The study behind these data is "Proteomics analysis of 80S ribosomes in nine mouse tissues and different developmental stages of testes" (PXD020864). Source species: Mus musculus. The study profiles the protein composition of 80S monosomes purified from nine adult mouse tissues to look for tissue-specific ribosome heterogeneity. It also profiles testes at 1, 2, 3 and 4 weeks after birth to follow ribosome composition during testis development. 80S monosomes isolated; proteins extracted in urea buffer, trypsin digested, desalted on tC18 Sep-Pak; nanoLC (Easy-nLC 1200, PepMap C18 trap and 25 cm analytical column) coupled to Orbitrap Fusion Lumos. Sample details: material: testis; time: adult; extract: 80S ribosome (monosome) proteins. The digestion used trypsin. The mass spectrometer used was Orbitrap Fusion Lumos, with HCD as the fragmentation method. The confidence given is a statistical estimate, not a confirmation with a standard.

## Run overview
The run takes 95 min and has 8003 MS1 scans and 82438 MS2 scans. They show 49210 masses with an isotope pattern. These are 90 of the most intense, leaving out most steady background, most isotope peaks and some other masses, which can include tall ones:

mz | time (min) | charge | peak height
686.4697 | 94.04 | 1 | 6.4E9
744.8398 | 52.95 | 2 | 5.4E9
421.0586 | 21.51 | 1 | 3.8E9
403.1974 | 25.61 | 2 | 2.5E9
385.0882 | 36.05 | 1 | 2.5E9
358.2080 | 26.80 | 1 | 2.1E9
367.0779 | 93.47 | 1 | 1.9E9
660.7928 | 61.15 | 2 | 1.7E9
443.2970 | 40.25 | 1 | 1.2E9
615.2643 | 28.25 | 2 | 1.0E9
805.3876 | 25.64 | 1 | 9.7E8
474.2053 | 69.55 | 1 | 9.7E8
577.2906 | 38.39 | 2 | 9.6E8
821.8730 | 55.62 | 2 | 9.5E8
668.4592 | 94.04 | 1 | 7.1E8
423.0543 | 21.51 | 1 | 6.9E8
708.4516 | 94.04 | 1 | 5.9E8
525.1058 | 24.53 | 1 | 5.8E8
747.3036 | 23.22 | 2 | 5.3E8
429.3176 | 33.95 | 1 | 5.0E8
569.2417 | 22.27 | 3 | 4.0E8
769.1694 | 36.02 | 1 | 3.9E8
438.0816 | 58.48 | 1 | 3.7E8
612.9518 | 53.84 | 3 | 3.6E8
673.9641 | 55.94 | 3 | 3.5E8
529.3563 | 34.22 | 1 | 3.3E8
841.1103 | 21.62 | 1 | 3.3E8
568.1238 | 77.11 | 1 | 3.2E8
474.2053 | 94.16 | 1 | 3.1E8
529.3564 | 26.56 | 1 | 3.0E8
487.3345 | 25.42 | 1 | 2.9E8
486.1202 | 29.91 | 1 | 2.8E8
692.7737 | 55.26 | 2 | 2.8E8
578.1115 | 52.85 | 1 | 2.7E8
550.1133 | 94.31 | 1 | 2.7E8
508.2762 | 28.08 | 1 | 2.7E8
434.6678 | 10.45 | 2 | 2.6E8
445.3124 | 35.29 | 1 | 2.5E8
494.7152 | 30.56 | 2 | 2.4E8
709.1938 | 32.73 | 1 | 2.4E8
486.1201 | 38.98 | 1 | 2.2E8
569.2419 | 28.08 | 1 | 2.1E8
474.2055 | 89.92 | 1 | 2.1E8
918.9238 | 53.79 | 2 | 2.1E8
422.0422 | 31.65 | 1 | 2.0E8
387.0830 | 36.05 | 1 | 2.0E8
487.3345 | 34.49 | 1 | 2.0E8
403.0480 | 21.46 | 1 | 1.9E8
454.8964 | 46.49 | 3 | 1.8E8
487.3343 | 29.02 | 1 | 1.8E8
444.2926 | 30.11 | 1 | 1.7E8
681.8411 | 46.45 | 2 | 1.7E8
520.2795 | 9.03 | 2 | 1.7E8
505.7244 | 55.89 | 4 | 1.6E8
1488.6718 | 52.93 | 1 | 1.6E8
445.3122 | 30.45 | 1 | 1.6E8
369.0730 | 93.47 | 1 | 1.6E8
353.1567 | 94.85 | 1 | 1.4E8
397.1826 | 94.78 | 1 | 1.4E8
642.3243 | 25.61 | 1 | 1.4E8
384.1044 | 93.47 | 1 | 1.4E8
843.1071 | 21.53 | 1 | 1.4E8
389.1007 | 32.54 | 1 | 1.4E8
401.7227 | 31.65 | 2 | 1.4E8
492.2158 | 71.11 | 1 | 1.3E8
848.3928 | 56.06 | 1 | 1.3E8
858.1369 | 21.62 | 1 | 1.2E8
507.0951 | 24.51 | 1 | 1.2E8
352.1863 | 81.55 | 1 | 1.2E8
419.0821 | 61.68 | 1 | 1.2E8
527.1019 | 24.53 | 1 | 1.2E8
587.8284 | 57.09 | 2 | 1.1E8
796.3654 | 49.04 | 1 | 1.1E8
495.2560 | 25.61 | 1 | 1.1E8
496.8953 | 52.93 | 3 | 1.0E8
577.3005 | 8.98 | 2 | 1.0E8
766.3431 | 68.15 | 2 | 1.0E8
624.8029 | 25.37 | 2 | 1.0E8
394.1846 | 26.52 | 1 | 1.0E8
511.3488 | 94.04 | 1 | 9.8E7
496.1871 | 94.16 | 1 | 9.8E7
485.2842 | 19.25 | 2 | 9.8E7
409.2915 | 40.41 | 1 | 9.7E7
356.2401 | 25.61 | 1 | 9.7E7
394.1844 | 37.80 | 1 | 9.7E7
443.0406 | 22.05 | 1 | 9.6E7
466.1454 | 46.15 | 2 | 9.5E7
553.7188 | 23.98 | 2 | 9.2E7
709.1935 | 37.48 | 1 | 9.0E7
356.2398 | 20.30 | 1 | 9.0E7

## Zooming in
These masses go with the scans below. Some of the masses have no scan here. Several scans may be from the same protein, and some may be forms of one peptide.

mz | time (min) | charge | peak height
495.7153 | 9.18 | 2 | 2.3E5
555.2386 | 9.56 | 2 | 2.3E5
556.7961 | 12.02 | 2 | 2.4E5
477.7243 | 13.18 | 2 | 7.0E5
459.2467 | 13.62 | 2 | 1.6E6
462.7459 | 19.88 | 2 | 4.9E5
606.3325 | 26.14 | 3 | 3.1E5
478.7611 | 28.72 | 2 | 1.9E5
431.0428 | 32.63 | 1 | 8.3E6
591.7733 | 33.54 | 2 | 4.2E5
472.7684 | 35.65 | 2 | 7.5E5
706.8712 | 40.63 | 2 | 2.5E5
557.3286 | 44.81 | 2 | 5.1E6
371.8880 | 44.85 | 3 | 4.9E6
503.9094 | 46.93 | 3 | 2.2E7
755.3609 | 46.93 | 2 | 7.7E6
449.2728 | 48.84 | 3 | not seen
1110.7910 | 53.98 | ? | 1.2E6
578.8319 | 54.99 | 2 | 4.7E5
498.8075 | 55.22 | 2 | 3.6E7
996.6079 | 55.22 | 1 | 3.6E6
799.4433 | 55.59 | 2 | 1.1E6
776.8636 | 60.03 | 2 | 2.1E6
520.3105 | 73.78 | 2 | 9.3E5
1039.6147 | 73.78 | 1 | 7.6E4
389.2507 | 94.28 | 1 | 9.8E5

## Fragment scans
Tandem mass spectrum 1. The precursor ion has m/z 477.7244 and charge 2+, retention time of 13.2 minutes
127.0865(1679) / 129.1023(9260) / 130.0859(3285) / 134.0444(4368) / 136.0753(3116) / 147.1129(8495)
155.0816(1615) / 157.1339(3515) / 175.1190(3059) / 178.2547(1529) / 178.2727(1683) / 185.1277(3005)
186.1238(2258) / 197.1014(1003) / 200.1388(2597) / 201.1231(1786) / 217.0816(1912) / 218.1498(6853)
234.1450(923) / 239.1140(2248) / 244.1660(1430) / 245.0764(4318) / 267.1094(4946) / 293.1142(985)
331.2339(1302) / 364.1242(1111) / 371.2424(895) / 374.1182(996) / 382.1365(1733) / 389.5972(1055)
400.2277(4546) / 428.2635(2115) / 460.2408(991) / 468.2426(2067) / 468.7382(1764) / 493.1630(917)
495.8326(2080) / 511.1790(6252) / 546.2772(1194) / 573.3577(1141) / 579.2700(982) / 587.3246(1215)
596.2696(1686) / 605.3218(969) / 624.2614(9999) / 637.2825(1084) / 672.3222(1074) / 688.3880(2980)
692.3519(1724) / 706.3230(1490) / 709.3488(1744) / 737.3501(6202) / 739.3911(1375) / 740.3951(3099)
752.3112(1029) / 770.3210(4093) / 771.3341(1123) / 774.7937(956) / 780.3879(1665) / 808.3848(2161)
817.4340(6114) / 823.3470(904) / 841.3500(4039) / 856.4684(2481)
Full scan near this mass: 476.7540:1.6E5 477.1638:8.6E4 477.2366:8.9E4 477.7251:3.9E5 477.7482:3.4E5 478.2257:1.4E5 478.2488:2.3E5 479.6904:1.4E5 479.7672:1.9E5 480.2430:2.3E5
Best match: LAKYESED
Est. probability: 0.98
What each peak is:
127.0865(1679) unknown / 129.1023(9260) unknown / 130.0859(3285) unknown / 134.0444(4368) y1 / 136.0753(3116) Y immonium / 147.1129(8495) unknown
155.0816(1615) unknown / 157.1339(3515) a2 / 175.1190(3059) unknown / 178.2547(1529) unknown / 178.2727(1683) unknown / 185.1277(3005) b2
186.1238(2258) unknown / 197.1014(1003) unknown / 200.1388(2597) unknown / 201.1231(1786) unknown / 217.0816(1912) unknown / 218.1498(6853) unknown
234.1450(923) unknown / 239.1140(2248) unknown / 244.1660(1430) unknown / 245.0764(4318) y2-H2O / 267.1094(4946) unknown / 293.1142(985) unknown
331.2339(1302) unknown / 364.1242(1111) unknown / 371.2424(895) unknown / 374.1182(996) unknown / 382.1365(1733) unknown / 389.5972(1055) unknown
400.2277(4546) unknown / 428.2635(2115) unknown / 460.2408(991) unknown / 468.2426(2067) unknown / 468.7382(1764) unknown / 493.1630(917) unknown
495.8326(2080) unknown / 511.1790(6252) unknown / 546.2772(1194) unknown / 573.3577(1141) unknown / 579.2700(982) unknown / 587.3246(1215) b5-H2O
596.2696(1686) unknown / 605.3218(969) b5 / 624.2614(9999) unknown / 637.2825(1084) unknown / 672.3222(1074) unknown / 688.3880(2980) unknown
692.3519(1724) b6 / 706.3230(1490) unknown / 709.3488(1744) unknown / 737.3501(6202) unknown / 739.3911(1375) unknown / 740.3951(3099) unknown
752.3112(1029) y6-H2O / 770.3210(4093) y6 / 771.3341(1123) unknown / 774.7937(956) unknown / 780.3879(1665) unknown / 808.3848(2161) unknown
817.4340(6114) unknown / 823.3470(904) y7-H2O / 841.3500(4039) y7 / 856.4684(2481) unknown

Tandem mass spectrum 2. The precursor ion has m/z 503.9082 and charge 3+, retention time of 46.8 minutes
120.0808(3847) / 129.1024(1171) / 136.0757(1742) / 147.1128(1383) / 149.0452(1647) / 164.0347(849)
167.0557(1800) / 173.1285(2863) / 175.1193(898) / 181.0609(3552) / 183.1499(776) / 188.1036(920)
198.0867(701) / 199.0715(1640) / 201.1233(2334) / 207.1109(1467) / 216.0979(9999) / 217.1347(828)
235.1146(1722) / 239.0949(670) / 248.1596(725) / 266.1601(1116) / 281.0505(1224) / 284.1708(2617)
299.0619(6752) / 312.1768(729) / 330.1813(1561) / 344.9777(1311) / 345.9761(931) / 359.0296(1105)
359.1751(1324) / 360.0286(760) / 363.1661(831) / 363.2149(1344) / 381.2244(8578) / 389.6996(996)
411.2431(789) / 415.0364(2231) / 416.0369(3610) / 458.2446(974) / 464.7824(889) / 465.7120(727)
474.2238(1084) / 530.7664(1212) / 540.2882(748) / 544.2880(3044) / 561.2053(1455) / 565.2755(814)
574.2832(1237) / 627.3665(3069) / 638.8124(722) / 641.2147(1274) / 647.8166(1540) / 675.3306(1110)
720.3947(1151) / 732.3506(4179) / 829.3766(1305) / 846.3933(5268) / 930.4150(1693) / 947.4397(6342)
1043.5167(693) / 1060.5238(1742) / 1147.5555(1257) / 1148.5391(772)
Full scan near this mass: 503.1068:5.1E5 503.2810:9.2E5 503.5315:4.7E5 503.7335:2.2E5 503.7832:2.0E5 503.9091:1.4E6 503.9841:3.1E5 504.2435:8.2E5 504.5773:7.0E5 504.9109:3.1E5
Best match: SQFSLTNGMYPHK
Est. probability: 0.99
What each peak is:
120.0808(3847) F immonium / 129.1024(1171) y1-H2O / 136.0757(1742) Y immonium / 147.1128(1383) y1 / 149.0452(1647) unknown / 164.0347(849) unknown
167.0557(1800) unknown / 173.1285(2863) int(SL-CO) / 175.1193(898) unknown / 181.0609(3552) unknown / 183.1499(776) unknown / 188.1036(920) a2
198.0867(701) b2-H2O / 199.0715(1640) b2-NH3 / 201.1233(2334) int(SL) / 207.1109(1467) unknown / 216.0979(9999) b2 / 217.1347(828) unknown
235.1146(1722) unknown / 239.0949(670) unknown / 248.1596(725) unknown / 266.1601(1116) y2-H2O / 281.0505(1224) unknown / 284.1708(2617) y2
299.0619(6752) unknown / 312.1768(729) unknown / 330.1813(1561) unknown / 344.9777(1311) unknown / 345.9761(931) unknown / 359.0296(1105) unknown
359.1751(1324) unknown / 360.0286(760) unknown / 363.1661(831) b3 / 363.2149(1344) y3-H2O / 381.2244(8578) y3 / 389.6996(996) unknown
411.2431(789) unknown / 415.0364(2231) unknown / 416.0369(3610) unknown / 458.2446(974) unknown / 464.7824(889) unknown / 465.7120(727) y8-NH3++
474.2238(1084) y8++ / 530.7664(1212) y9++ / 540.2882(748) unknown / 544.2880(3044) y4 / 561.2053(1455) unknown / 565.2755(814) y10-H2O++
574.2832(1237) y10++ / 627.3665(3069) unknown / 638.8124(722) y11-H2O++ / 641.2147(1274) unknown / 647.8166(1540) y11++ / 675.3306(1110) y5
720.3947(1151) unknown / 732.3506(4179) y6 / 829.3766(1305) unknown / 846.3933(5268) y7 / 930.4150(1693) y8-NH3 / 947.4397(6342) y8
1043.5167(693) unknown / 1060.5238(1742) y9 / 1147.5555(1257) y10 / 1148.5391(772) unknown

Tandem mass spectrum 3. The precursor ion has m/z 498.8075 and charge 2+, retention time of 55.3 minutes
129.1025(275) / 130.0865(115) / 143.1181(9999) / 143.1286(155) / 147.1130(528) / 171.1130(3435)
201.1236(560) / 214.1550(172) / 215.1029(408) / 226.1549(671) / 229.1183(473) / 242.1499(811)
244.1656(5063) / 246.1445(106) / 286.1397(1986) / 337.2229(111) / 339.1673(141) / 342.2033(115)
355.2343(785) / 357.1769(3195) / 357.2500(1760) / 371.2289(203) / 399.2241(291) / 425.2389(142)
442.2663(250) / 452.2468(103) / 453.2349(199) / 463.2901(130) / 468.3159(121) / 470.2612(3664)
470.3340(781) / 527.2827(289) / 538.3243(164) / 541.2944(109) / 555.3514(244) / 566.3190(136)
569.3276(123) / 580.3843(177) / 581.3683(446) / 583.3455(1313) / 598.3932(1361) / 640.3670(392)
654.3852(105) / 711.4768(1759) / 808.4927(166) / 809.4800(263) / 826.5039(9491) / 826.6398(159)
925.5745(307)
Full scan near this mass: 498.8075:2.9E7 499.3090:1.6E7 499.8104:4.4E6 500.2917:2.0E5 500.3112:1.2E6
Best match: AVDLQILPK
Est. probability: 0.99
What each peak is:
129.1025(275) y1-H2O / 130.0865(115) y1-NH3 / 143.1181(9999) a2 / 143.1286(155) unknown / 147.1130(528) y1 / 171.1130(3435) b2
201.1236(560) int(DL-CO) / 214.1550(172) int(LQ-CO) / 215.1029(408) int(VD) / 226.1549(671) y2-H2O / 229.1183(473) int(DL) / 242.1499(811) int(LQ)
244.1656(5063) y2 / 246.1445(106) unknown / 286.1397(1986) b3 / 337.2229(111) unknown / 339.1673(141) unknown / 342.2033(115) unknown
355.2343(785) int(LQI) / 357.1769(3195) int(DLQ) / 357.2500(1760) y3 / 371.2289(203) a4 / 399.2241(291) b4 / 425.2389(142) unknown
442.2663(250) unknown / 452.2468(103) unknown / 453.2349(199) unknown / 463.2901(130) y8++ / 468.3159(121) int(LQIL) / 470.2612(3664) int(DLQI)
470.3340(781) y4 / 527.2827(289) b5 / 538.3243(164) unknown / 541.2944(109) unknown / 555.3514(244) unknown / 566.3190(136) unknown
569.3276(123) unknown / 580.3843(177) unknown / 581.3683(446) y5-NH3 / 583.3455(1313) unknown / 598.3932(1361) y5 / 640.3670(392) b6
654.3852(105) unknown / 711.4768(1759) y6 / 808.4927(166) y7-H2O / 809.4800(263) y7-NH3 / 826.5039(9491) y7 / 826.6398(159) unknown
925.5745(307) y8

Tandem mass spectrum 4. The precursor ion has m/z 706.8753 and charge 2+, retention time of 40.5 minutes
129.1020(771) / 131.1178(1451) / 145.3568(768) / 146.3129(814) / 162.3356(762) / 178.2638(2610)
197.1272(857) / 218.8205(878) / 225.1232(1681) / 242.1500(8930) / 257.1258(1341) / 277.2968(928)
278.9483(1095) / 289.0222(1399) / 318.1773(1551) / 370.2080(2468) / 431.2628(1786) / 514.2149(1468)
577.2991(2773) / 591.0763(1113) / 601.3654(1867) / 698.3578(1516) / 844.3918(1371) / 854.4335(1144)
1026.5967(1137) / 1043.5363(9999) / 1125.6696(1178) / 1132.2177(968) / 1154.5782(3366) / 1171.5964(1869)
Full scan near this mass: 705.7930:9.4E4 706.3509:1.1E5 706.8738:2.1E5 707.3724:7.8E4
Best match: LQQPDTEAVLNGK
Est. probability: 0.90
What each peak is:
129.1020(771) y1-H2O / 131.1178(1451) unknown / 145.3568(768) unknown / 146.3129(814) unknown / 162.3356(762) unknown / 178.2638(2610) unknown
197.1272(857) unknown / 218.8205(878) unknown / 225.1232(1681) b2-NH3 / 242.1500(8930) b2 / 257.1258(1341) int(QQ) / 277.2968(928) unknown
278.9483(1095) unknown / 289.0222(1399) unknown / 318.1773(1551) y3 / 370.2080(2468) b3 / 431.2628(1786) y4 / 514.2149(1468) int(PDTEA)
577.2991(2773) y11-H2O++ / 591.0763(1113) unknown / 601.3654(1867) y6 / 698.3578(1516) precursor-NH3++ / 844.3918(1371) unknown / 854.4335(1144) unknown
1026.5967(1137) unknown / 1043.5363(9999) y10 / 1125.6696(1178) unknown / 1132.2177(968) unknown / 1154.5782(3366) y11-NH3 / 1171.5964(1869) y11

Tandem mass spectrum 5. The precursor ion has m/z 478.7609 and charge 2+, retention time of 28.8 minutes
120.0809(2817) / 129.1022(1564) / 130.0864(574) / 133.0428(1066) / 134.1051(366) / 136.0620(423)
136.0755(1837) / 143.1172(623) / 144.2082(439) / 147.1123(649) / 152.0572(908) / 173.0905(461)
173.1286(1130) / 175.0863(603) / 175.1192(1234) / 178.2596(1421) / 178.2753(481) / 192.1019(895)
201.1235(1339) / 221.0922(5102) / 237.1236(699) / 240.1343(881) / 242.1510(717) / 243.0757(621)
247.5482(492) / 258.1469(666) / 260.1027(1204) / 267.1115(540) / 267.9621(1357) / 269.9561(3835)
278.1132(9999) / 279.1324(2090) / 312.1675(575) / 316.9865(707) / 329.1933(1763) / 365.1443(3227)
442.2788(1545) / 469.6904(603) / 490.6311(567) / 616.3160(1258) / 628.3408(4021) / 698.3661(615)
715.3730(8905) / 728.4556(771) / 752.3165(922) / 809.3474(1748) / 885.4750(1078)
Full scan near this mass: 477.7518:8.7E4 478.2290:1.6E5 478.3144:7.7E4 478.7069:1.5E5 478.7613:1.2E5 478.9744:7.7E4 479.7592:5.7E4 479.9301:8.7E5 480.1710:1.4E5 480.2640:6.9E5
Best match: AGLSGEIGPR
Est. probability: 0.99
What each peak is:
120.0809(2817) unknown / 129.1022(1564) unknown / 130.0864(574) unknown / 133.0428(1066) unknown / 134.1051(366) unknown / 136.0620(423) unknown
136.0755(1837) unknown / 143.1172(623) unknown / 144.2082(439) unknown / 147.1123(649) unknown / 152.0572(908) unknown / 173.0905(461) unknown
173.1286(1130) unknown / 175.0863(603) unknown / 175.1192(1234) y1 / 178.2596(1421) unknown / 178.2753(481) unknown / 192.1019(895) unknown
201.1235(1339) unknown / 221.0922(5102) unknown / 237.1236(699) unknown / 240.1343(881) int(GLS-H2O) / 242.1510(717) b3 / 243.0757(621) unknown
247.5482(492) unknown / 258.1469(666) int(GLS) / 260.1027(1204) unknown / 267.1115(540) unknown / 267.9621(1357) unknown / 269.9561(3835) unknown
278.1132(9999) unknown / 279.1324(2090) unknown / 312.1675(575) y3-NH3 / 316.9865(707) unknown / 329.1933(1763) y3 / 365.1443(3227) unknown
442.2788(1545) y4 / 469.6904(603) unknown / 490.6311(567) unknown / 616.3160(1258) unknown / 628.3408(4021) unknown / 698.3661(615) unknown
715.3730(8905) y7 / 728.4556(771) unknown / 752.3165(922) unknown / 809.3474(1748) unknown / 885.4750(1078) y9

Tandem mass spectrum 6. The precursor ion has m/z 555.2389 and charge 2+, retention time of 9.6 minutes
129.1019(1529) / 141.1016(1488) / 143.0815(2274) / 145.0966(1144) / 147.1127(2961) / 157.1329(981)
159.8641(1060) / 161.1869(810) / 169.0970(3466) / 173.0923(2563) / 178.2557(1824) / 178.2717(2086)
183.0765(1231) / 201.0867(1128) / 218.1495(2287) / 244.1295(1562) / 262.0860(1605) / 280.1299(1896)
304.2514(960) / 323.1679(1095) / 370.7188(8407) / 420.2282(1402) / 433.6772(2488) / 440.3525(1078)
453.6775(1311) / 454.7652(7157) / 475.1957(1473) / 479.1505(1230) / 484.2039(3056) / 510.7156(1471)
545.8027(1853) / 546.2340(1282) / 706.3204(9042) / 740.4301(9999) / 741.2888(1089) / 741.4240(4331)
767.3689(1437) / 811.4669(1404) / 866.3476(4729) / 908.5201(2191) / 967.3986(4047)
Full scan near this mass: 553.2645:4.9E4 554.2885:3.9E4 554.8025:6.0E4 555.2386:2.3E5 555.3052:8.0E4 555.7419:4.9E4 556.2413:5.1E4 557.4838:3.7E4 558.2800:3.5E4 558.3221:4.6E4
Best match: AATC(cam)GDNC(cam)IK
Est. probability: 0.99
What each peak is:
129.1019(1529) y1-H2O / 141.1016(1488) unknown / 143.0815(2274) b2 / 145.0966(1144) unknown / 147.1127(2961) y1 / 157.1329(981) unknown
159.8641(1060) unknown / 161.1869(810) unknown / 169.0970(3466) unknown / 173.0923(2563) unknown / 178.2557(1824) unknown / 178.2717(2086) unknown
183.0765(1231) unknown / 201.0867(1128) unknown / 218.1495(2287) unknown / 244.1295(1562) b3 / 262.0860(1605) unknown / 280.1299(1896) unknown
304.2514(960) unknown / 323.1679(1095) unknown / 370.7188(8407) unknown / 420.2282(1402) y3 / 433.6772(2488) y7++ / 440.3525(1078) unknown
453.6775(1311) unknown / 454.7652(7157) unknown / 475.1957(1473) y8-H2O++ / 479.1505(1230) unknown / 484.2039(3056) y8++ / 510.7156(1471) y9-H2O++
545.8027(1853) unknown / 546.2340(1282) precursor-H2O++ / 706.3204(9042) y6 / 740.4301(9999) unknown / 741.2888(1089) unknown / 741.4240(4331) unknown
767.3689(1437) unknown / 811.4669(1404) unknown / 866.3476(4729) y7 / 908.5201(2191) unknown / 967.3986(4047) y8

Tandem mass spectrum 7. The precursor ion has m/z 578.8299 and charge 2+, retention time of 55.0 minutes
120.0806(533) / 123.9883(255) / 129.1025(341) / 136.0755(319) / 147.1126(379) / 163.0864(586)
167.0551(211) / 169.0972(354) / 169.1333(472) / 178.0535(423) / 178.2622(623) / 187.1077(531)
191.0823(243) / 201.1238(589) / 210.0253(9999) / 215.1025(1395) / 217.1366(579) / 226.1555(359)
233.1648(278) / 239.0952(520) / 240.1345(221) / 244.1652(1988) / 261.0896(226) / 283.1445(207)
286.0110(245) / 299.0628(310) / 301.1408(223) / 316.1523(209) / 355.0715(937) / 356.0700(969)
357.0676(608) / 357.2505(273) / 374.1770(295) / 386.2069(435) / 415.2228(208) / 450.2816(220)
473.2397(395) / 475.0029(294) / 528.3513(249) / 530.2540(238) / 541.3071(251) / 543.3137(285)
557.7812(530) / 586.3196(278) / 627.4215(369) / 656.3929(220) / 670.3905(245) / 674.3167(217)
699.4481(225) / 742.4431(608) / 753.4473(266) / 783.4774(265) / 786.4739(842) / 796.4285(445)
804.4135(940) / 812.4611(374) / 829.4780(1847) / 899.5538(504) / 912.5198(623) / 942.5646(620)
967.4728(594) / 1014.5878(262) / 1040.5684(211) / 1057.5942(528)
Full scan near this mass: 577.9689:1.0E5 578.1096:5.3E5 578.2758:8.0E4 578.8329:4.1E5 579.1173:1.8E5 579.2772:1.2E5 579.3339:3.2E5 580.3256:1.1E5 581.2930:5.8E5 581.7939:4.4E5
Best match: VDISDVK(carb)IPK
Est. probability: 0.90
What each peak is:
120.0806(533) unknown / 123.9883(255) unknown / 129.1025(341) y1-H2O / 136.0755(319) unknown / 147.1126(379) y1 / 163.0864(586) unknown
167.0551(211) unknown / 169.0972(354) unknown / 169.1333(472) unknown / 178.0535(423) unknown / 178.2622(623) unknown / 187.1077(531) a2
191.0823(243) unknown / 201.1238(589) unknown / 210.0253(9999) unknown / 215.1025(1395) b2 / 217.1366(579) unknown / 226.1555(359) y2-H2O
233.1648(278) unknown / 239.0952(520) unknown / 240.1345(221) unknown / 244.1652(1988) y2 / 261.0896(226) unknown / 283.1445(207) unknown
286.0110(245) unknown / 299.0628(310) unknown / 301.1408(223) unknown / 316.1523(209) int(DIS) / 355.0715(937) unknown / 356.0700(969) unknown
357.0676(608) unknown / 357.2505(273) y3 / 374.1770(295) unknown / 386.2069(435) int(DVK(carb)) / 415.2228(208) b4 / 450.2816(220) unknown
473.2397(395) int(SDVK(carb)) / 475.0029(294) unknown / 528.3513(249) y4 / 530.2540(238) b5 / 541.3071(251) unknown / 543.3137(285) unknown
557.7812(530) unknown / 586.3196(278) unknown / 627.4215(369) y5 / 656.3929(220) unknown / 670.3905(245) unknown / 674.3167(217) unknown
699.4481(225) unknown / 742.4431(608) y6 / 753.4473(266) unknown / 783.4774(265) unknown / 786.4739(842) unknown / 796.4285(445) unknown
804.4135(940) unknown / 812.4611(374) y7-NH3 / 829.4780(1847) y7 / 899.5538(504) unknown / 912.5198(623) unknown / 942.5646(620) y8
967.4728(594) unknown / 1014.5878(262) unknown / 1040.5684(211) y9-NH3 / 1057.5942(528) y9

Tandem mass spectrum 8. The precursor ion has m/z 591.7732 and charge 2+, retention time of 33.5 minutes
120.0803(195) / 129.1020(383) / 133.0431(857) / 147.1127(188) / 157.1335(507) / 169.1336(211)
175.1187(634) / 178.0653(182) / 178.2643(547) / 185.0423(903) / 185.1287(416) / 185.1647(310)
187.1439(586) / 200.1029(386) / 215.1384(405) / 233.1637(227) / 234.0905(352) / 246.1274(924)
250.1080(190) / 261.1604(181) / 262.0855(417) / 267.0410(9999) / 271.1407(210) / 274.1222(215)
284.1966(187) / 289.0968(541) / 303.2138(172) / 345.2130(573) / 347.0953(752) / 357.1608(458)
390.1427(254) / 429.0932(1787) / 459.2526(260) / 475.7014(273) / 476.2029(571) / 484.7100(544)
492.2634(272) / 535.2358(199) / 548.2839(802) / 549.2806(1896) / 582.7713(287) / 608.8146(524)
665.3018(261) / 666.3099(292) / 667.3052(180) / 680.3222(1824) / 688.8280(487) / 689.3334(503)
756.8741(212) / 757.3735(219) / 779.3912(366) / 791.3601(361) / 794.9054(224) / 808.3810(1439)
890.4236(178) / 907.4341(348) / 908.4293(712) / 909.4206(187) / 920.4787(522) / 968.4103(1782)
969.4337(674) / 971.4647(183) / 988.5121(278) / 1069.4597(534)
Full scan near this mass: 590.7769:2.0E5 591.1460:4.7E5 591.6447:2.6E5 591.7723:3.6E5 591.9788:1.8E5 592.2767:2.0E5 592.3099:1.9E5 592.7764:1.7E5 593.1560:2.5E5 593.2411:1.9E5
Best match: LTC(cam)QMGSMVR
Est. probability: 0.99
What each peak is:
120.0803(195) unknown / 129.1020(383) unknown / 133.0431(857) C(cam) immonium / 147.1127(188) unknown / 157.1335(507) unknown / 169.1336(211) unknown
175.1187(634) y1 / 178.0653(182) unknown / 178.2643(547) unknown / 185.0423(903) unknown / 185.1287(416) unknown / 185.1647(310) unknown
187.1439(586) a2 / 200.1029(386) unknown / 215.1384(405) b2 / 233.1637(227) unknown / 234.0905(352) unknown / 246.1274(924) unknown
250.1080(190) unknown / 261.1604(181) unknown / 262.0855(417) unknown / 267.0410(9999) unknown / 271.1407(210) unknown / 274.1222(215) unknown
284.1966(187) unknown / 289.0968(541) unknown / 303.2138(172) unknown / 345.2130(573) unknown / 347.0953(752) unknown / 357.1608(458) b3-H2O
390.1427(254) int(TC(cam)Q) / 429.0932(1787) unknown / 459.2526(260) unknown / 475.7014(273) y8-H2O++ / 476.2029(571) unknown / 484.7100(544) y8++
492.2634(272) y4 / 535.2358(199) y9++ / 548.2839(802) unknown / 549.2806(1896) y5 / 582.7713(287) precursor-H2O++ / 608.8146(524) unknown
665.3018(261) unknown / 666.3099(292) unknown / 667.3052(180) unknown / 680.3222(1824) y6 / 688.8280(487) unknown / 689.3334(503) unknown
756.8741(212) unknown / 757.3735(219) unknown / 779.3912(366) unknown / 791.3601(361) y7-NH3 / 794.9054(224) unknown / 808.3810(1439) y7
890.4236(178) unknown / 907.4341(348) unknown / 908.4293(712) unknown / 909.4206(187) unknown / 920.4787(522) unknown / 968.4103(1782) y8
969.4337(674) unknown / 971.4647(183) unknown / 988.5121(278) unknown / 1069.4597(534) y9

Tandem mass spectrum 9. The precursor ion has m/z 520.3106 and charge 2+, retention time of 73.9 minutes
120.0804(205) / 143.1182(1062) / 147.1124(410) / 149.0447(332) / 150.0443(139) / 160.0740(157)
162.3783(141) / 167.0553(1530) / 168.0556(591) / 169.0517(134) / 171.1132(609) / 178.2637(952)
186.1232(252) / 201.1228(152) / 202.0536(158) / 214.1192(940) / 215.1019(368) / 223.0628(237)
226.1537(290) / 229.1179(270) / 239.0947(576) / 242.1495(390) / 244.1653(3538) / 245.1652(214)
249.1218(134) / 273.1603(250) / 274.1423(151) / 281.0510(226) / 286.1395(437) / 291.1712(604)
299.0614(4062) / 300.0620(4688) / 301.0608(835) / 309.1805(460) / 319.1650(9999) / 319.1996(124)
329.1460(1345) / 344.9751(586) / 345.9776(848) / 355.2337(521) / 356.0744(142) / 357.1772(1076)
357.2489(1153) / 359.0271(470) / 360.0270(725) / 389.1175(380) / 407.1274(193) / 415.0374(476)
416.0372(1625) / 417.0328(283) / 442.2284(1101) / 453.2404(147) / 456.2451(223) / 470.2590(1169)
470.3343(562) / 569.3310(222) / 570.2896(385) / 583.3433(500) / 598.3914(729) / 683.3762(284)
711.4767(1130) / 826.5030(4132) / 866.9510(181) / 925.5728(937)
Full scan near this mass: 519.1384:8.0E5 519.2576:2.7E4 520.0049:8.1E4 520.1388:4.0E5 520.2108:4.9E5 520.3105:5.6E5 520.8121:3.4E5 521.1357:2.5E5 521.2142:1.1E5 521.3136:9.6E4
Relative to scan 3, the neutral mass is about 43.01 Da heavier. Recurring here: scan 3's y1, y2, y3, y4, y5, y6, y7 and y8. Moved by the same mass: that scan's b2 to 214.12, b3 to 329.15, b4 to 442.23, b5 to 570.29, b6 to 683.38.
Best match: (carb)-AVDLQILPK
Est. probability: 0.90
What each peak is:
120.0804(205) unknown / 143.1182(1062) unknown / 147.1124(410) y1 / 149.0447(332) unknown / 150.0443(139) unknown / 160.0740(157) unknown
162.3783(141) unknown / 167.0553(1530) unknown / 168.0556(591) unknown / 169.0517(134) unknown / 171.1132(609) unknown / 178.2637(952) unknown
186.1232(252) a2 / 201.1228(152) unknown / 202.0536(158) unknown / 214.1192(940) b2 / 215.1019(368) unknown / 223.0628(237) unknown
226.1537(290) y2-H2O / 229.1179(270) unknown / 239.0947(576) unknown / 242.1495(390) unknown / 244.1653(3538) y2 / 245.1652(214) unknown
249.1218(134) unknown / 273.1603(250) unknown / 274.1423(151) unknown / 281.0510(226) unknown / 286.1395(437) unknown / 291.1712(604) unknown
299.0614(4062) unknown / 300.0620(4688) unknown / 301.0608(835) unknown / 309.1805(460) unknown / 319.1650(9999) unknown / 319.1996(124) unknown
329.1460(1345) b3 / 344.9751(586) unknown / 345.9776(848) unknown / 355.2337(521) int(LQI) / 356.0744(142) unknown / 357.1772(1076) int(DLQ)
357.2489(1153) y3 / 359.0271(470) unknown / 360.0270(725) unknown / 389.1175(380) unknown / 407.1274(193) unknown / 415.0374(476) unknown
416.0372(1625) unknown / 417.0328(283) unknown / 442.2284(1101) b4 / 453.2404(147) unknown / 456.2451(223) int(VDLQ) / 470.2590(1169) int(DLQI)
470.3343(562) y4 / 569.3310(222) unknown / 570.2896(385) b5 / 583.3433(500) unknown / 598.3914(729) y5 / 683.3762(284) b6
711.4767(1130) y6 / 826.5030(4132) y7 / 866.9510(181) unknown / 925.5728(937) y8

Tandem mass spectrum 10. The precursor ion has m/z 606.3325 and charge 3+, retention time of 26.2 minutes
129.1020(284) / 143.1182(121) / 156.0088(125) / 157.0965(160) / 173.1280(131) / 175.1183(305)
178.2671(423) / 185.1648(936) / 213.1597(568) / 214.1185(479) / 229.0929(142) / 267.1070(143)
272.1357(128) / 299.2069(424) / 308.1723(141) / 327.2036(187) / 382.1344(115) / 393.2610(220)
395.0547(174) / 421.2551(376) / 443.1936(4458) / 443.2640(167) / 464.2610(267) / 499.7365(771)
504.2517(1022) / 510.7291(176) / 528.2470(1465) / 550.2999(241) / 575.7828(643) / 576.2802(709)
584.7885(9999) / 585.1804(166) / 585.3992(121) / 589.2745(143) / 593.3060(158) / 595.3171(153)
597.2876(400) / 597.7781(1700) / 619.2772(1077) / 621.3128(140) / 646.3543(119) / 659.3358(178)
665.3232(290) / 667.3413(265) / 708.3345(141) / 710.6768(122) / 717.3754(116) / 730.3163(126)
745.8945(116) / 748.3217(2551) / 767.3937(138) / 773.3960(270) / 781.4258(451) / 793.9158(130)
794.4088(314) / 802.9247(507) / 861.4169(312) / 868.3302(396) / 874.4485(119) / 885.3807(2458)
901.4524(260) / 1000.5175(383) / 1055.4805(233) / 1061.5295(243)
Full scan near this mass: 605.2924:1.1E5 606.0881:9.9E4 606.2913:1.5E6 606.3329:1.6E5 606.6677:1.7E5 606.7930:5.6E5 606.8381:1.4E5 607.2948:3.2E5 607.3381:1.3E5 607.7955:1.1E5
Best match: (carb)-VLATVTKTVGGDKNGGTR
Est. probability: 0.15
Alternative assignments: VLATVTK(carb)TVGGDKNGGTR (prob. 0.10)
The site of the modification is ambiguous.
What each peak is for the first candidate:
129.1020(284) unknown / 143.1182(121) unknown / 156.0088(125) unknown / 157.0965(160) unknown / 173.1280(131) unknown / 175.1183(305) y1
178.2671(423) unknown / 185.1648(936) unknown / 213.1597(568) unknown / 214.1185(479) unknown / 229.0929(142) unknown / 267.1070(143) unknown
272.1357(128) unknown / 299.2069(424) a3 / 308.1723(141) unknown / 327.2036(187) b3 / 382.1344(115) unknown / 393.2610(220) unknown
395.0547(174) unknown / 421.2551(376) unknown / 443.1936(4458) unknown / 443.2640(167) unknown / 464.2610(267) unknown / 499.7365(771) unknown
504.2517(1022) y5 / 510.7291(176) unknown / 528.2470(1465) unknown / 550.2999(241) unknown / 575.7828(643) unknown / 576.2802(709) unknown
584.7885(9999) unknown / 585.1804(166) unknown / 585.3992(121) unknown / 589.2745(143) unknown / 593.3060(158) unknown / 595.3171(153) y12++
597.2876(400) unknown / 597.7781(1700) unknown / 619.2772(1077) unknown / 621.3128(140) unknown / 646.3543(119) unknown / 659.3358(178) unknown
665.3232(290) unknown / 667.3413(265) unknown / 708.3345(141) unknown / 710.6768(122) unknown / 717.3754(116) unknown / 730.3163(126) unknown
745.8945(116) y15++ / 748.3217(2551) unknown / 767.3937(138) unknown / 773.3960(270) unknown / 781.4258(451) y16++ / 793.9158(130) unknown
794.4088(314) unknown / 802.9247(507) unknown / 861.4169(312) y9 / 868.3302(396) unknown / 874.4485(119) unknown / 885.3807(2458) unknown
901.4524(260) unknown / 1000.5175(383) unknown / 1055.4805(233) unknown / 1061.5295(243) y11

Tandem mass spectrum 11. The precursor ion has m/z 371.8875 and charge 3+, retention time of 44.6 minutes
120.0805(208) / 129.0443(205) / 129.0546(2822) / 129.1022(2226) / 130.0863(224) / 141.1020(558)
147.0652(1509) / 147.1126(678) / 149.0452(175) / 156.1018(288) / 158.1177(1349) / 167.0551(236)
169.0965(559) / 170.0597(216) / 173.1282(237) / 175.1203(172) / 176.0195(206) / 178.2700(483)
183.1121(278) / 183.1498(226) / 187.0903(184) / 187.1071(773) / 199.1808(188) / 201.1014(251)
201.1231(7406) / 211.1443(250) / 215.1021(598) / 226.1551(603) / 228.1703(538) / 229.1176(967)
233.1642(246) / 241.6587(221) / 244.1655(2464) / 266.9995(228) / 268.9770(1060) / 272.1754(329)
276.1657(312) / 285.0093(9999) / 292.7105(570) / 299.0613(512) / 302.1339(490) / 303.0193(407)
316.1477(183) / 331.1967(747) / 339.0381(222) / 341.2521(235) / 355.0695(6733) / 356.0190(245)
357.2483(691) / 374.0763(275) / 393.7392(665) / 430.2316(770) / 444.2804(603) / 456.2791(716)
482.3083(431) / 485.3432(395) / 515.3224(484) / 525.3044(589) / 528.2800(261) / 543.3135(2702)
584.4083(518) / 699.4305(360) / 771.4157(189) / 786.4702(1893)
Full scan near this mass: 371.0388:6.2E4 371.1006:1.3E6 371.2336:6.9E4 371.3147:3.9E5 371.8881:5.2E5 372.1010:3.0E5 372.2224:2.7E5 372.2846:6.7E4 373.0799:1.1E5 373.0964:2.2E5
Relative to scan 7, this peptide measures about 43.00 Da lighter. Shared peaks include scan 7's b2, y1, y2 and y3. Shifted by that mass: scan 7's y4 to 485.34, y5 to 584.41, y7 to 786.47.
Best match: VDISDVKIPK
Est. probability: 0.99
What each peak is:
120.0805(208) unknown / 129.0443(205) unknown / 129.0546(2822) unknown / 129.1022(2226) y1-H2O / 130.0863(224) y1-NH3 / 141.1020(558) unknown
147.0652(1509) unknown / 147.1126(678) y1 / 149.0452(175) unknown / 156.1018(288) unknown / 158.1177(1349) unknown / 167.0551(236) unknown
169.0965(559) unknown / 170.0597(216) unknown / 173.1282(237) unknown / 175.1203(172) unknown / 176.0195(206) unknown / 178.2700(483) unknown
183.1121(278) unknown / 183.1498(226) unknown / 187.0903(184) unknown / 187.1071(773) a2 / 199.1808(188) unknown / 201.1014(251) unknown
201.1231(7406) unknown / 211.1443(250) unknown / 215.1021(598) b2 / 226.1551(603) y2-H2O / 228.1703(538) unknown / 229.1176(967) unknown
233.1642(246) unknown / 241.6587(221) unknown / 244.1655(2464) y2 / 266.9995(228) unknown / 268.9770(1060) unknown / 272.1754(329) unknown
276.1657(312) unknown / 285.0093(9999) unknown / 292.7105(570) y5++ / 299.0613(512) unknown / 302.1339(490) unknown / 303.0193(407) unknown
316.1477(183) unknown / 331.1967(747) unknown / 339.0381(222) unknown / 341.2521(235) unknown / 355.0695(6733) unknown / 356.0190(245) unknown
357.2483(691) y3 / 374.0763(275) unknown / 393.7392(665) y7++ / 430.2316(770) unknown / 444.2804(603) unknown / 456.2791(716) unknown
482.3083(431) unknown / 485.3432(395) y4 / 515.3224(484) unknown / 525.3044(589) unknown / 528.2800(261) unknown / 543.3135(2702) unknown
584.4083(518) y5 / 699.4305(360) unknown / 771.4157(189) unknown / 786.4702(1893) y7

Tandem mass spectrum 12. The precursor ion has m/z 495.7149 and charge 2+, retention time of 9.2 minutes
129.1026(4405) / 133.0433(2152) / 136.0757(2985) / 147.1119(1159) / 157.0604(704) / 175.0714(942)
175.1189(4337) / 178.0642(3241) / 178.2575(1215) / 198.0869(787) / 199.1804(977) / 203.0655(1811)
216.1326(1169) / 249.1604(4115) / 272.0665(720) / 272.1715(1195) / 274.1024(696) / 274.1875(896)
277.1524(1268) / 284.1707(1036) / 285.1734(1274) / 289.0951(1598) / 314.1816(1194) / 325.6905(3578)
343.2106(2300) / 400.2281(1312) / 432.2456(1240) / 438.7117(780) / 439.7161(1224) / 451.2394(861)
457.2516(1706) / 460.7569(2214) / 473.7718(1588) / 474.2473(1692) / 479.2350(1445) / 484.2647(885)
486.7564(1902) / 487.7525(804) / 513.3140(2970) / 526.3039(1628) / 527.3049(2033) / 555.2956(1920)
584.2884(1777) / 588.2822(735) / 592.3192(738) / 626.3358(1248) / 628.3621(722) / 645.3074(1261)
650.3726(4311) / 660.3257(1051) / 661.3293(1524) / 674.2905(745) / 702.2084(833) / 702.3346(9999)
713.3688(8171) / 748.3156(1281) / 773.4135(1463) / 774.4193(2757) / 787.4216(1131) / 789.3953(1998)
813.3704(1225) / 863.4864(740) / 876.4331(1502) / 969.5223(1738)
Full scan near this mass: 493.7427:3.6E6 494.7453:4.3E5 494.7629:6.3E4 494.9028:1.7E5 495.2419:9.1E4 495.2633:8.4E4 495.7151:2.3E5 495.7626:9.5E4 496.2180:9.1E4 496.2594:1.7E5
Best match: C(cam)QGGMNPAR
Est. probability: 0.99
What each peak is:
129.1026(4405) unknown / 133.0433(2152) a1 / 136.0757(2985) unknown / 147.1119(1159) unknown / 157.0604(704) unknown / 175.0714(942) unknown
175.1189(4337) y1 / 178.0642(3241) unknown / 178.2575(1215) unknown / 198.0869(787) unknown / 199.1804(977) unknown / 203.0655(1811) unknown
216.1326(1169) unknown / 249.1604(4115) unknown / 272.0665(720) b2-NH3 / 272.1715(1195) unknown / 274.1024(696) unknown / 274.1875(896) unknown
277.1524(1268) unknown / 284.1707(1036) unknown / 285.1734(1274) unknown / 289.0951(1598) b2 / 314.1816(1194) unknown / 325.6905(3578) unknown
343.2106(2300) y3 / 400.2281(1312) unknown / 432.2456(1240) unknown / 438.7117(780) unknown / 439.7161(1224) unknown / 451.2394(861) unknown
457.2516(1706) y4 / 460.7569(2214) unknown / 473.7718(1588) unknown / 474.2473(1692) unknown / 479.2350(1445) unknown / 484.2647(885) unknown
486.7564(1902) unknown / 487.7525(804) unknown / 513.3140(2970) unknown / 526.3039(1628) unknown / 527.3049(2033) unknown / 555.2956(1920) unknown
584.2884(1777) unknown / 588.2822(735) y5 / 592.3192(738) unknown / 626.3358(1248) unknown / 628.3621(722) unknown / 645.3074(1261) y6
650.3726(4311) unknown / 660.3257(1051) unknown / 661.3293(1524) unknown / 674.2905(745) unknown / 702.2084(833) unknown / 702.3346(9999) y7
713.3688(8171) unknown / 748.3156(1281) unknown / 773.4135(1463) unknown / 774.4193(2757) unknown / 787.4216(1131) unknown / 789.3953(1998) unknown
813.3704(1225) y8-NH3 / 863.4864(740) unknown / 876.4331(1502) unknown / 969.5223(1738) unknown

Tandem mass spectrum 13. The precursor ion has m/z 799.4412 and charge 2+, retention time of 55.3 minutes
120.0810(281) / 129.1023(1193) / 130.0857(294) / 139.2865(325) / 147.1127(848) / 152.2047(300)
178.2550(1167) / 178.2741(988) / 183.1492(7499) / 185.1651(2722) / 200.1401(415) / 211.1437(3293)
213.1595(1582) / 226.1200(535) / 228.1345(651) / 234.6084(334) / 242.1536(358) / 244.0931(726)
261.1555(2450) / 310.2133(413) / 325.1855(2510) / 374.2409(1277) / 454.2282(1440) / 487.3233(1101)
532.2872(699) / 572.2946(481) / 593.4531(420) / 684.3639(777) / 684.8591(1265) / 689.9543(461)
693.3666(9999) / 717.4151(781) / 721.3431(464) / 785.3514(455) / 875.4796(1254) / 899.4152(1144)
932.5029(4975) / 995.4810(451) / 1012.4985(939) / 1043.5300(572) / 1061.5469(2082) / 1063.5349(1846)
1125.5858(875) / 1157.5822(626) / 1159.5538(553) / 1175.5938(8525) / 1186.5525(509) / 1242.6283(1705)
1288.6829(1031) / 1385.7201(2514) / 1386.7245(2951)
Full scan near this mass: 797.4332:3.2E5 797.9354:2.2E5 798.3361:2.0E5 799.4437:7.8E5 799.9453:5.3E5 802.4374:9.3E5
Best match: LVPINEGGTTELLNK
Est. probability: 0.99
What each peak is:
120.0810(281) unknown / 129.1023(1193) y1-H2O / 130.0857(294) y1-NH3 / 139.2865(325) unknown / 147.1127(848) y1 / 152.2047(300) unknown
178.2550(1167) unknown / 178.2741(988) unknown / 183.1492(7499) int(PI-CO) / 185.1651(2722) a2 / 200.1401(415) int(IN-CO) / 211.1437(3293) int(PI)
213.1595(1582) b2 / 226.1200(535) unknown / 228.1345(651) int(IN) / 234.6084(334) unknown / 242.1536(358) unknown / 244.0931(726) int(NE)
261.1555(2450) y2 / 310.2133(413) b3 / 325.1855(2510) int(PIN) / 374.2409(1277) y3 / 454.2282(1440) int(PINE) / 487.3233(1101) y4
532.2872(699) unknown / 572.2946(481) unknown / 593.4531(420) unknown / 684.3639(777) y13-H2O++ / 684.8591(1265) y13-NH3++ / 689.9543(461) unknown
693.3666(9999) y13++ / 717.4151(781) y6 / 721.3431(464) unknown / 785.3514(455) unknown / 875.4796(1254) y8 / 899.4152(1144) unknown
932.5029(4975) y9 / 995.4810(451) unknown / 1012.4985(939) unknown / 1043.5300(572) y10-H2O / 1061.5469(2082) y10 / 1063.5349(1846) unknown
1125.5858(875) unknown / 1157.5822(626) y11-H2O / 1159.5538(553) unknown / 1175.5938(8525) y11 / 1186.5525(509) unknown / 1242.6283(1705) unknown
1288.6829(1031) y12 / 1385.7201(2514) y13 / 1386.7245(2951) y13 M+1

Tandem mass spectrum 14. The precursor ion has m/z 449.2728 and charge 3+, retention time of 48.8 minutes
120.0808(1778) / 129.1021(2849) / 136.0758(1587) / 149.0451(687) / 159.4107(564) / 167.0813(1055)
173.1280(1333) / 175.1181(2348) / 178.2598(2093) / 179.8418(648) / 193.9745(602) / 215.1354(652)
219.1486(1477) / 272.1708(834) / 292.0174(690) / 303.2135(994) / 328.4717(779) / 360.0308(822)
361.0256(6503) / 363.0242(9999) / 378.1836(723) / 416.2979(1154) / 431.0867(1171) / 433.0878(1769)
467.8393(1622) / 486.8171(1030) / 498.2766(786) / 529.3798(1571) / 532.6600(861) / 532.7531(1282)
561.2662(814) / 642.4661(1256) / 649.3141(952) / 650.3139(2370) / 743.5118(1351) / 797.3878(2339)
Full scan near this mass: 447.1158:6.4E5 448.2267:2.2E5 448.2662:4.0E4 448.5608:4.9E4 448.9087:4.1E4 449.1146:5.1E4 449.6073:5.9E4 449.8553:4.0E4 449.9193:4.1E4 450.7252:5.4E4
Best match: QMLTQTLLLKR isolated at M+1
Est. probability: 0.99
What each peak is:
120.0808(1778) unknown / 129.1021(2849) unknown / 136.0758(1587) unknown / 149.0451(687) unknown / 159.4107(564) unknown / 167.0813(1055) unknown
173.1280(1333) unknown / 175.1181(2348) y1 / 178.2598(2093) unknown / 179.8418(648) unknown / 193.9745(602) unknown / 215.1354(652) unknown
219.1486(1477) unknown / 272.1708(834) unknown / 292.0174(690) unknown / 303.2135(994) y2 / 328.4717(779) unknown / 360.0308(822) unknown
361.0256(6503) unknown / 363.0242(9999) unknown / 378.1836(723) unknown / 416.2979(1154) y3 / 431.0867(1171) unknown / 433.0878(1769) unknown
467.8393(1622) unknown / 486.8171(1030) y8++ / 498.2766(786) unknown / 529.3798(1571) y4 / 532.6600(861) unknown / 532.7531(1282) unknown
561.2662(814) unknown / 642.4661(1256) y5 / 649.3141(952) unknown / 650.3139(2370) unknown / 743.5118(1351) y6 / 797.3878(2339) unknown

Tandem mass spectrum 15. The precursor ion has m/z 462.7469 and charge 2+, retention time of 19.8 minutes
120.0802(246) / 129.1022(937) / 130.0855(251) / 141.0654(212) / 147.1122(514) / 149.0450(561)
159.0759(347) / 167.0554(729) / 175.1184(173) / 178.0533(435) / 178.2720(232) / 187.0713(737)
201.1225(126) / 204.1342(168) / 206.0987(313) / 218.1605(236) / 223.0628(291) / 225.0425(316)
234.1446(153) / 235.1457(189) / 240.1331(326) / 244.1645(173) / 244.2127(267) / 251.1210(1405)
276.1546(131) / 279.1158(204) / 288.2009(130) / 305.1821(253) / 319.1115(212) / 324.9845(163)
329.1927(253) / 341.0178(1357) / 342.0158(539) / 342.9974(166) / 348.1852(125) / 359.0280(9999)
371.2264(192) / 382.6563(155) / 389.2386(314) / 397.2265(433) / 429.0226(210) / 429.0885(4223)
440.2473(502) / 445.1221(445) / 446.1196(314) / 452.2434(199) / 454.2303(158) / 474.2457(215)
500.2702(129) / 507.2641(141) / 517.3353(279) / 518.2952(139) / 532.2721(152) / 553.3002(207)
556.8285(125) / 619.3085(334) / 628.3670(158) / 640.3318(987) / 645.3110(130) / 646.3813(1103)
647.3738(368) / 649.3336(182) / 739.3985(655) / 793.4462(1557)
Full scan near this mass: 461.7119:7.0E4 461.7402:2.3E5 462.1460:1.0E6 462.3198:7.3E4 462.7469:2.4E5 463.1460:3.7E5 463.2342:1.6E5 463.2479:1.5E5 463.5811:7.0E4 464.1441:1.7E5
Best match: MFEKLEK
Est. probability: 0.99
What each peak is:
120.0802(246) F immonium / 129.1022(937) y1-H2O / 130.0855(251) y1-NH3 / 141.0654(212) unknown / 147.1122(514) y1 / 149.0450(561) unknown
159.0759(347) unknown / 167.0554(729) unknown / 175.1184(173) unknown / 178.0533(435) unknown / 178.2720(232) unknown / 187.0713(737) unknown
201.1225(126) unknown / 204.1342(168) unknown / 206.0987(313) unknown / 218.1605(236) unknown / 223.0628(291) unknown / 225.0425(316) unknown
234.1446(153) unknown / 235.1457(189) unknown / 240.1331(326) unknown / 244.1645(173) unknown / 244.2127(267) unknown / 251.1210(1405) a2
276.1546(131) y2 / 279.1158(204) b2 / 288.2009(130) unknown / 305.1821(253) unknown / 319.1115(212) unknown / 324.9845(163) unknown
329.1927(253) unknown / 341.0178(1357) unknown / 342.0158(539) unknown / 342.9974(166) unknown / 348.1852(125) unknown / 359.0280(9999) unknown
371.2264(192) y3-H2O / 382.6563(155) unknown / 389.2386(314) y3 / 397.2265(433) y6++ / 429.0226(210) unknown / 429.0885(4223) unknown
440.2473(502) unknown / 445.1221(445) unknown / 446.1196(314) unknown / 452.2434(199) unknown / 454.2303(158) precursor-NH3++ / 474.2457(215) unknown
500.2702(129) unknown / 507.2641(141) unknown / 517.3353(279) y4 / 518.2952(139) unknown / 532.2721(152) unknown / 553.3002(207) unknown
556.8285(125) unknown / 619.3085(334) unknown / 628.3670(158) y5-H2O / 640.3318(987) unknown / 645.3110(130) unknown / 646.3813(1103) y5
647.3738(368) unknown / 649.3336(182) b5 / 739.3985(655) unknown / 793.4462(1557) y6

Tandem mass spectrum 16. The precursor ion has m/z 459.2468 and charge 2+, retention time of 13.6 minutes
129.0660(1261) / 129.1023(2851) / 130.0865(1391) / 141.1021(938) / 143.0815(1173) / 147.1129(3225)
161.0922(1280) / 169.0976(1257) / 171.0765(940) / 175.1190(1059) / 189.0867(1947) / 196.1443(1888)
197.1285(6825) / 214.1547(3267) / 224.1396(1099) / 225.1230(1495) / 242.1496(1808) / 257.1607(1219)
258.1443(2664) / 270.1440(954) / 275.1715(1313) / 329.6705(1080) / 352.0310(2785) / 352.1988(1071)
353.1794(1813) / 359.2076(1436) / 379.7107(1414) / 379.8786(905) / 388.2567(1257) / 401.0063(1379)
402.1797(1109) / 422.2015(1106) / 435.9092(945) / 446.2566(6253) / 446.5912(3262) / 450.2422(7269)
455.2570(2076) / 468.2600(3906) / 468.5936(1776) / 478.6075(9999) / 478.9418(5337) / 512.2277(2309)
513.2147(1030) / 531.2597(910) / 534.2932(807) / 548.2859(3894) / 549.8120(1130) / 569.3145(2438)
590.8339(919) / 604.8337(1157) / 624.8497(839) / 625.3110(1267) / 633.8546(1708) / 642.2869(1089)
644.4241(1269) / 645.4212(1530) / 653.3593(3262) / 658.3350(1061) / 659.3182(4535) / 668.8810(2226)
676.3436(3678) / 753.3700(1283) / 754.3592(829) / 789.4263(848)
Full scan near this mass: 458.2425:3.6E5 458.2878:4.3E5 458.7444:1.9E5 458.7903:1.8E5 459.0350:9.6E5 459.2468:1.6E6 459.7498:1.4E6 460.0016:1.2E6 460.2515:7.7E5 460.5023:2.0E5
Best match: QIQC(cam)LQK
Est. probability: 0.99
What each peak is:
129.0660(1261) unknown / 129.1023(2851) y1-H2O / 130.0865(1391) y1-NH3 / 141.1021(938) unknown / 143.0815(1173) unknown / 147.1129(3225) y1
161.0922(1280) unknown / 169.0976(1257) unknown / 171.0765(940) unknown / 175.1190(1059) unknown / 189.0867(1947) unknown / 196.1443(1888) unknown
197.1285(6825) unknown / 214.1547(3267) a2 / 224.1396(1099) b2-H2O / 225.1230(1495) b2-NH3 / 242.1496(1808) b2 / 257.1607(1219) y2-H2O
258.1443(2664) y2-NH3 / 270.1440(954) unknown / 275.1715(1313) y2 / 329.6705(1080) unknown / 352.0310(2785) unknown / 352.1988(1071) b3-H2O
353.1794(1813) b3-NH3 / 359.2076(1436) unknown / 379.7107(1414) unknown / 379.8786(905) unknown / 388.2567(1257) y3 / 401.0063(1379) unknown
402.1797(1109) int(IQC(cam)) / 422.2015(1106) unknown / 435.9092(945) unknown / 446.2566(6253) unknown / 446.5912(3262) unknown / 450.2422(7269) precursor-H2O++
455.2570(2076) unknown / 468.2600(3906) unknown / 468.5936(1776) unknown / 478.6075(9999) unknown / 478.9418(5337) unknown / 512.2277(2309) b4-H2O
513.2147(1030) b4-NH3 / 531.2597(910) y4-NH3 / 534.2932(807) unknown / 548.2859(3894) y4 / 549.8120(1130) unknown / 569.3145(2438) unknown
590.8339(919) unknown / 604.8337(1157) unknown / 624.8497(839) unknown / 625.3110(1267) b5-H2O / 633.8546(1708) unknown / 642.2869(1089) unknown
644.4241(1269) unknown / 645.4212(1530) unknown / 653.3593(3262) unknown / 658.3350(1061) unknown / 659.3182(4535) y5-NH3 / 668.8810(2226) unknown
676.3436(3678) y5 / 753.3700(1283) b6-H2O / 754.3592(829) b6-NH3 / 789.4263(848) y6

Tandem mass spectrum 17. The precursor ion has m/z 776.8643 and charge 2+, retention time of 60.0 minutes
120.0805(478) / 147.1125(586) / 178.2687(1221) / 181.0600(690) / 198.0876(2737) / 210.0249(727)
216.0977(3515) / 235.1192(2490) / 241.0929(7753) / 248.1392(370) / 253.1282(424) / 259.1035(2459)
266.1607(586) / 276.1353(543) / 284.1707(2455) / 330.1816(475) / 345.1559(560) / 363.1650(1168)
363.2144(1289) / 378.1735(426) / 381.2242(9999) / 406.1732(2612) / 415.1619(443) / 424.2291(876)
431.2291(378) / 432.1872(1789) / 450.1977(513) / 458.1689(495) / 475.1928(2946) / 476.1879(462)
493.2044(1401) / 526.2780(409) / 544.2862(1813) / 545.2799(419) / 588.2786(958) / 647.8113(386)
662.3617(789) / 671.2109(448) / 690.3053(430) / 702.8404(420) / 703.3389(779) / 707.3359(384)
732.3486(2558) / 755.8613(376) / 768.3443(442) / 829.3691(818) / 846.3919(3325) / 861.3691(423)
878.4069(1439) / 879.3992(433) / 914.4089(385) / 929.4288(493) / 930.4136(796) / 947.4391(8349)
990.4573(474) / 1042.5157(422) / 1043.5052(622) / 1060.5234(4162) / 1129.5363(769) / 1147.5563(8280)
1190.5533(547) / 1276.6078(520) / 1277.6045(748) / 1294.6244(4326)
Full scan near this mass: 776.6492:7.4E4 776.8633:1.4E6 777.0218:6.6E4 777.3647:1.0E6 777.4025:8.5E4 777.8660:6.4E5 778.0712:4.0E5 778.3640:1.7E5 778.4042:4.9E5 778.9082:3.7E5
Compared with scan 2, the neutral mass is about 43.01 Da heavier. Recurring here: scan 2's y3, y4, y6, y7, y8, y9, y10 and y11++. Moved by the same mass: that scan's b2 to 259.10, b3 to 406.17.
Best match: (carb)-SQFSLTNGMYPHK
Est. probability: 0.90
What each peak is:
120.0805(478) F immonium / 147.1125(586) y1 / 178.2687(1221) unknown / 181.0600(690) unknown / 198.0876(2737) int(TN-H2O) / 210.0249(727) unknown
216.0977(3515) int(TN) / 235.1192(2490) int(PH) / 241.0929(7753) b2-H2O / 248.1392(370) int(QF-CO) / 253.1282(424) unknown / 259.1035(2459) b2
266.1607(586) y2-H2O / 276.1353(543) int(QF) / 284.1707(2455) y2 / 330.1816(475) unknown / 345.1559(560) int(QFS-H2O) / 363.1650(1168) int(QFS)
363.2144(1289) y3-H2O / 378.1735(426) a3 / 381.2242(9999) y3 / 406.1732(2612) b3 / 415.1619(443) unknown / 424.2291(876) unknown
431.2291(378) unknown / 432.1872(1789) unknown / 450.1977(513) unknown / 458.1689(495) unknown / 475.1928(2946) b4-H2O / 476.1879(462) unknown
493.2044(1401) b4 / 526.2780(409) y4-H2O / 544.2862(1813) y4 / 545.2799(419) unknown / 588.2786(958) b5-H2O / 647.8113(386) y11++
662.3617(789) unknown / 671.2109(448) unknown / 690.3053(430) b6-NH3 / 702.8404(420) y12-H2O++ / 703.3389(779) unknown / 707.3359(384) b6
732.3486(2558) y6 / 755.8613(376) unknown / 768.3443(442) precursor-NH3++ / 829.3691(818) y7-NH3 / 846.3919(3325) y7 / 861.3691(423) b8-NH3
878.4069(1439) b8 / 879.3992(433) unknown / 914.4089(385) unknown / 929.4288(493) y8-H2O / 930.4136(796) y8-NH3 / 947.4391(8349) y8
990.4573(474) unknown / 1042.5157(422) y9-H2O / 1043.5052(622) y9-NH3 / 1060.5234(4162) y9 / 1129.5363(769) y10-H2O / 1147.5563(8280) y10
1190.5533(547) unknown / 1276.6078(520) y11-H2O / 1277.6045(748) y11-NH3 / 1294.6244(4326) y11

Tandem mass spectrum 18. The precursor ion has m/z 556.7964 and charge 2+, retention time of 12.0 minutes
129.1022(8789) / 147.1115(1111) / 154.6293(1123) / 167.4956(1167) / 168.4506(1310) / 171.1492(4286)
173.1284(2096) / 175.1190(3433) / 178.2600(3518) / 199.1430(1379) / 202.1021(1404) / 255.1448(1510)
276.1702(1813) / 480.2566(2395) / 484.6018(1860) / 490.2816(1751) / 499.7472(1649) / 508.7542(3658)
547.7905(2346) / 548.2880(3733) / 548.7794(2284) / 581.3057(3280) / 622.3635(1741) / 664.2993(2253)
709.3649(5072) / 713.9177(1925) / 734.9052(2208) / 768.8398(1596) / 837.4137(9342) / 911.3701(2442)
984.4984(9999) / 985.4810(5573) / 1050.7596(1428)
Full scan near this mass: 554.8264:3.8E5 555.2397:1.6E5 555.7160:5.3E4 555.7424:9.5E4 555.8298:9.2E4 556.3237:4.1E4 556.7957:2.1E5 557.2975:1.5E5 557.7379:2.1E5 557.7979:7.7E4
Best match: KFQQTAAYR
Est. probability: 0.99
What each peak is:
129.1022(8789) unknown / 147.1115(1111) unknown / 154.6293(1123) unknown / 167.4956(1167) unknown / 168.4506(1310) unknown / 171.1492(4286) unknown
173.1284(2096) unknown / 175.1190(3433) y1 / 178.2600(3518) unknown / 199.1430(1379) unknown / 202.1021(1404) unknown / 255.1448(1510) unknown
276.1702(1813) b2 / 480.2566(2395) y4 / 484.6018(1860) unknown / 490.2816(1751) unknown / 499.7472(1649) unknown / 508.7542(3658) unknown
547.7905(2346) precursor-H2O++ / 548.2880(3733) precursor-NH3++ / 548.7794(2284) unknown / 581.3057(3280) y5 / 622.3635(1741) unknown / 664.2993(2253) unknown
709.3649(5072) y6 / 713.9177(1925) unknown / 734.9052(2208) unknown / 768.8398(1596) unknown / 837.4137(9342) y7 / 911.3701(2442) unknown
984.4984(9999) y8 / 985.4810(5573) unknown / 1050.7596(1428) unknown

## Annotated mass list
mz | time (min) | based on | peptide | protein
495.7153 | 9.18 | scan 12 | C(cam)QGGMNPAR | Sort1
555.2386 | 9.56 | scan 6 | AATC(cam)GDNC(cam)IK | Wdr19
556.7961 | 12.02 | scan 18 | KFQQTAAYR | Lztfl1
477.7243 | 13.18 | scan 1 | LAKYESED | Lztfl1
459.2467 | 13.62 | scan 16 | QIQC(cam)LQK | Prkar1a
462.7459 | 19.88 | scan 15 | MFEKLEK | Hadha
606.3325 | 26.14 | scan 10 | (carb)-VLATVTKTVGGDKNGGTR (only a guess) | Rpl6, if the peptide is right
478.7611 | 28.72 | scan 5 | AGLSGEIGPR | Actrt2
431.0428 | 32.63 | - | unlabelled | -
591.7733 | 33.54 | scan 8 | LTC(cam)QMGSMVR | Predicted gene 1096 (A0ABA7IXB7)
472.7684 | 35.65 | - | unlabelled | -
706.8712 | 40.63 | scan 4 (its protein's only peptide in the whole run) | LQQPDTEAVLNGK | Clns1a (rests on one peptide)
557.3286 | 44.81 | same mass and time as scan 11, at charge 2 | VDISDVKIPK | Rpl6
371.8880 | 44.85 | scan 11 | VDISDVKIPK | Rpl6
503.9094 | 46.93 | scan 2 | SQFSLTNGMYPHK | Rpl6
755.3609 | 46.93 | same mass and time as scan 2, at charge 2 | SQFSLTNGMYPHK | Rpl6
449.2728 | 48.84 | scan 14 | QMLTQTLLLKR isolated at M+1 | Wdr19
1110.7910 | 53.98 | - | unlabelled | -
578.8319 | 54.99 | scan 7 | VDISDVK(carb)IPK | Rpl6
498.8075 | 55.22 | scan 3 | AVDLQILPK | Rpl6
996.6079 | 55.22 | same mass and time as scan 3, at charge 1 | AVDLQILPK | Rpl6
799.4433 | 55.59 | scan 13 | LVPINEGGTTELLNK | Lztfl1
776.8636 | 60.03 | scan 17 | (carb)-SQFSLTNGMYPHK | Rpl6
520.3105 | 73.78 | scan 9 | (carb)-AVDLQILPK | Rpl6
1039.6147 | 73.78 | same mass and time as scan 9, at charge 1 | (carb)-AVDLQILPK | Rpl6
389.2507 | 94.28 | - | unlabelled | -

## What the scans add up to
- Scans 1, 13 and 18: 3 peptides of Leucine zipper transcription factor-like protein 1 (Lztfl1, Q9JHQ5). These scans cover residues 138-152, 264-272 and 292-299 of its 299 residues.
- Scans 2, 3, 7, 9, 11 and 17: 3 peptides of Large ribosomal subunit protein eL6 (Rpl6, P47911). These scans cover residues 209-218, 260-268 and 281-293 of its 296 residues. Scan 10 may belong here too.
- Scans 6 and 14: 2 peptides of WD repeat-containing protein 19 (Wdr19, Q3UGF1). These scans cover residues 290-299 and 651-661 of its 1341 residues.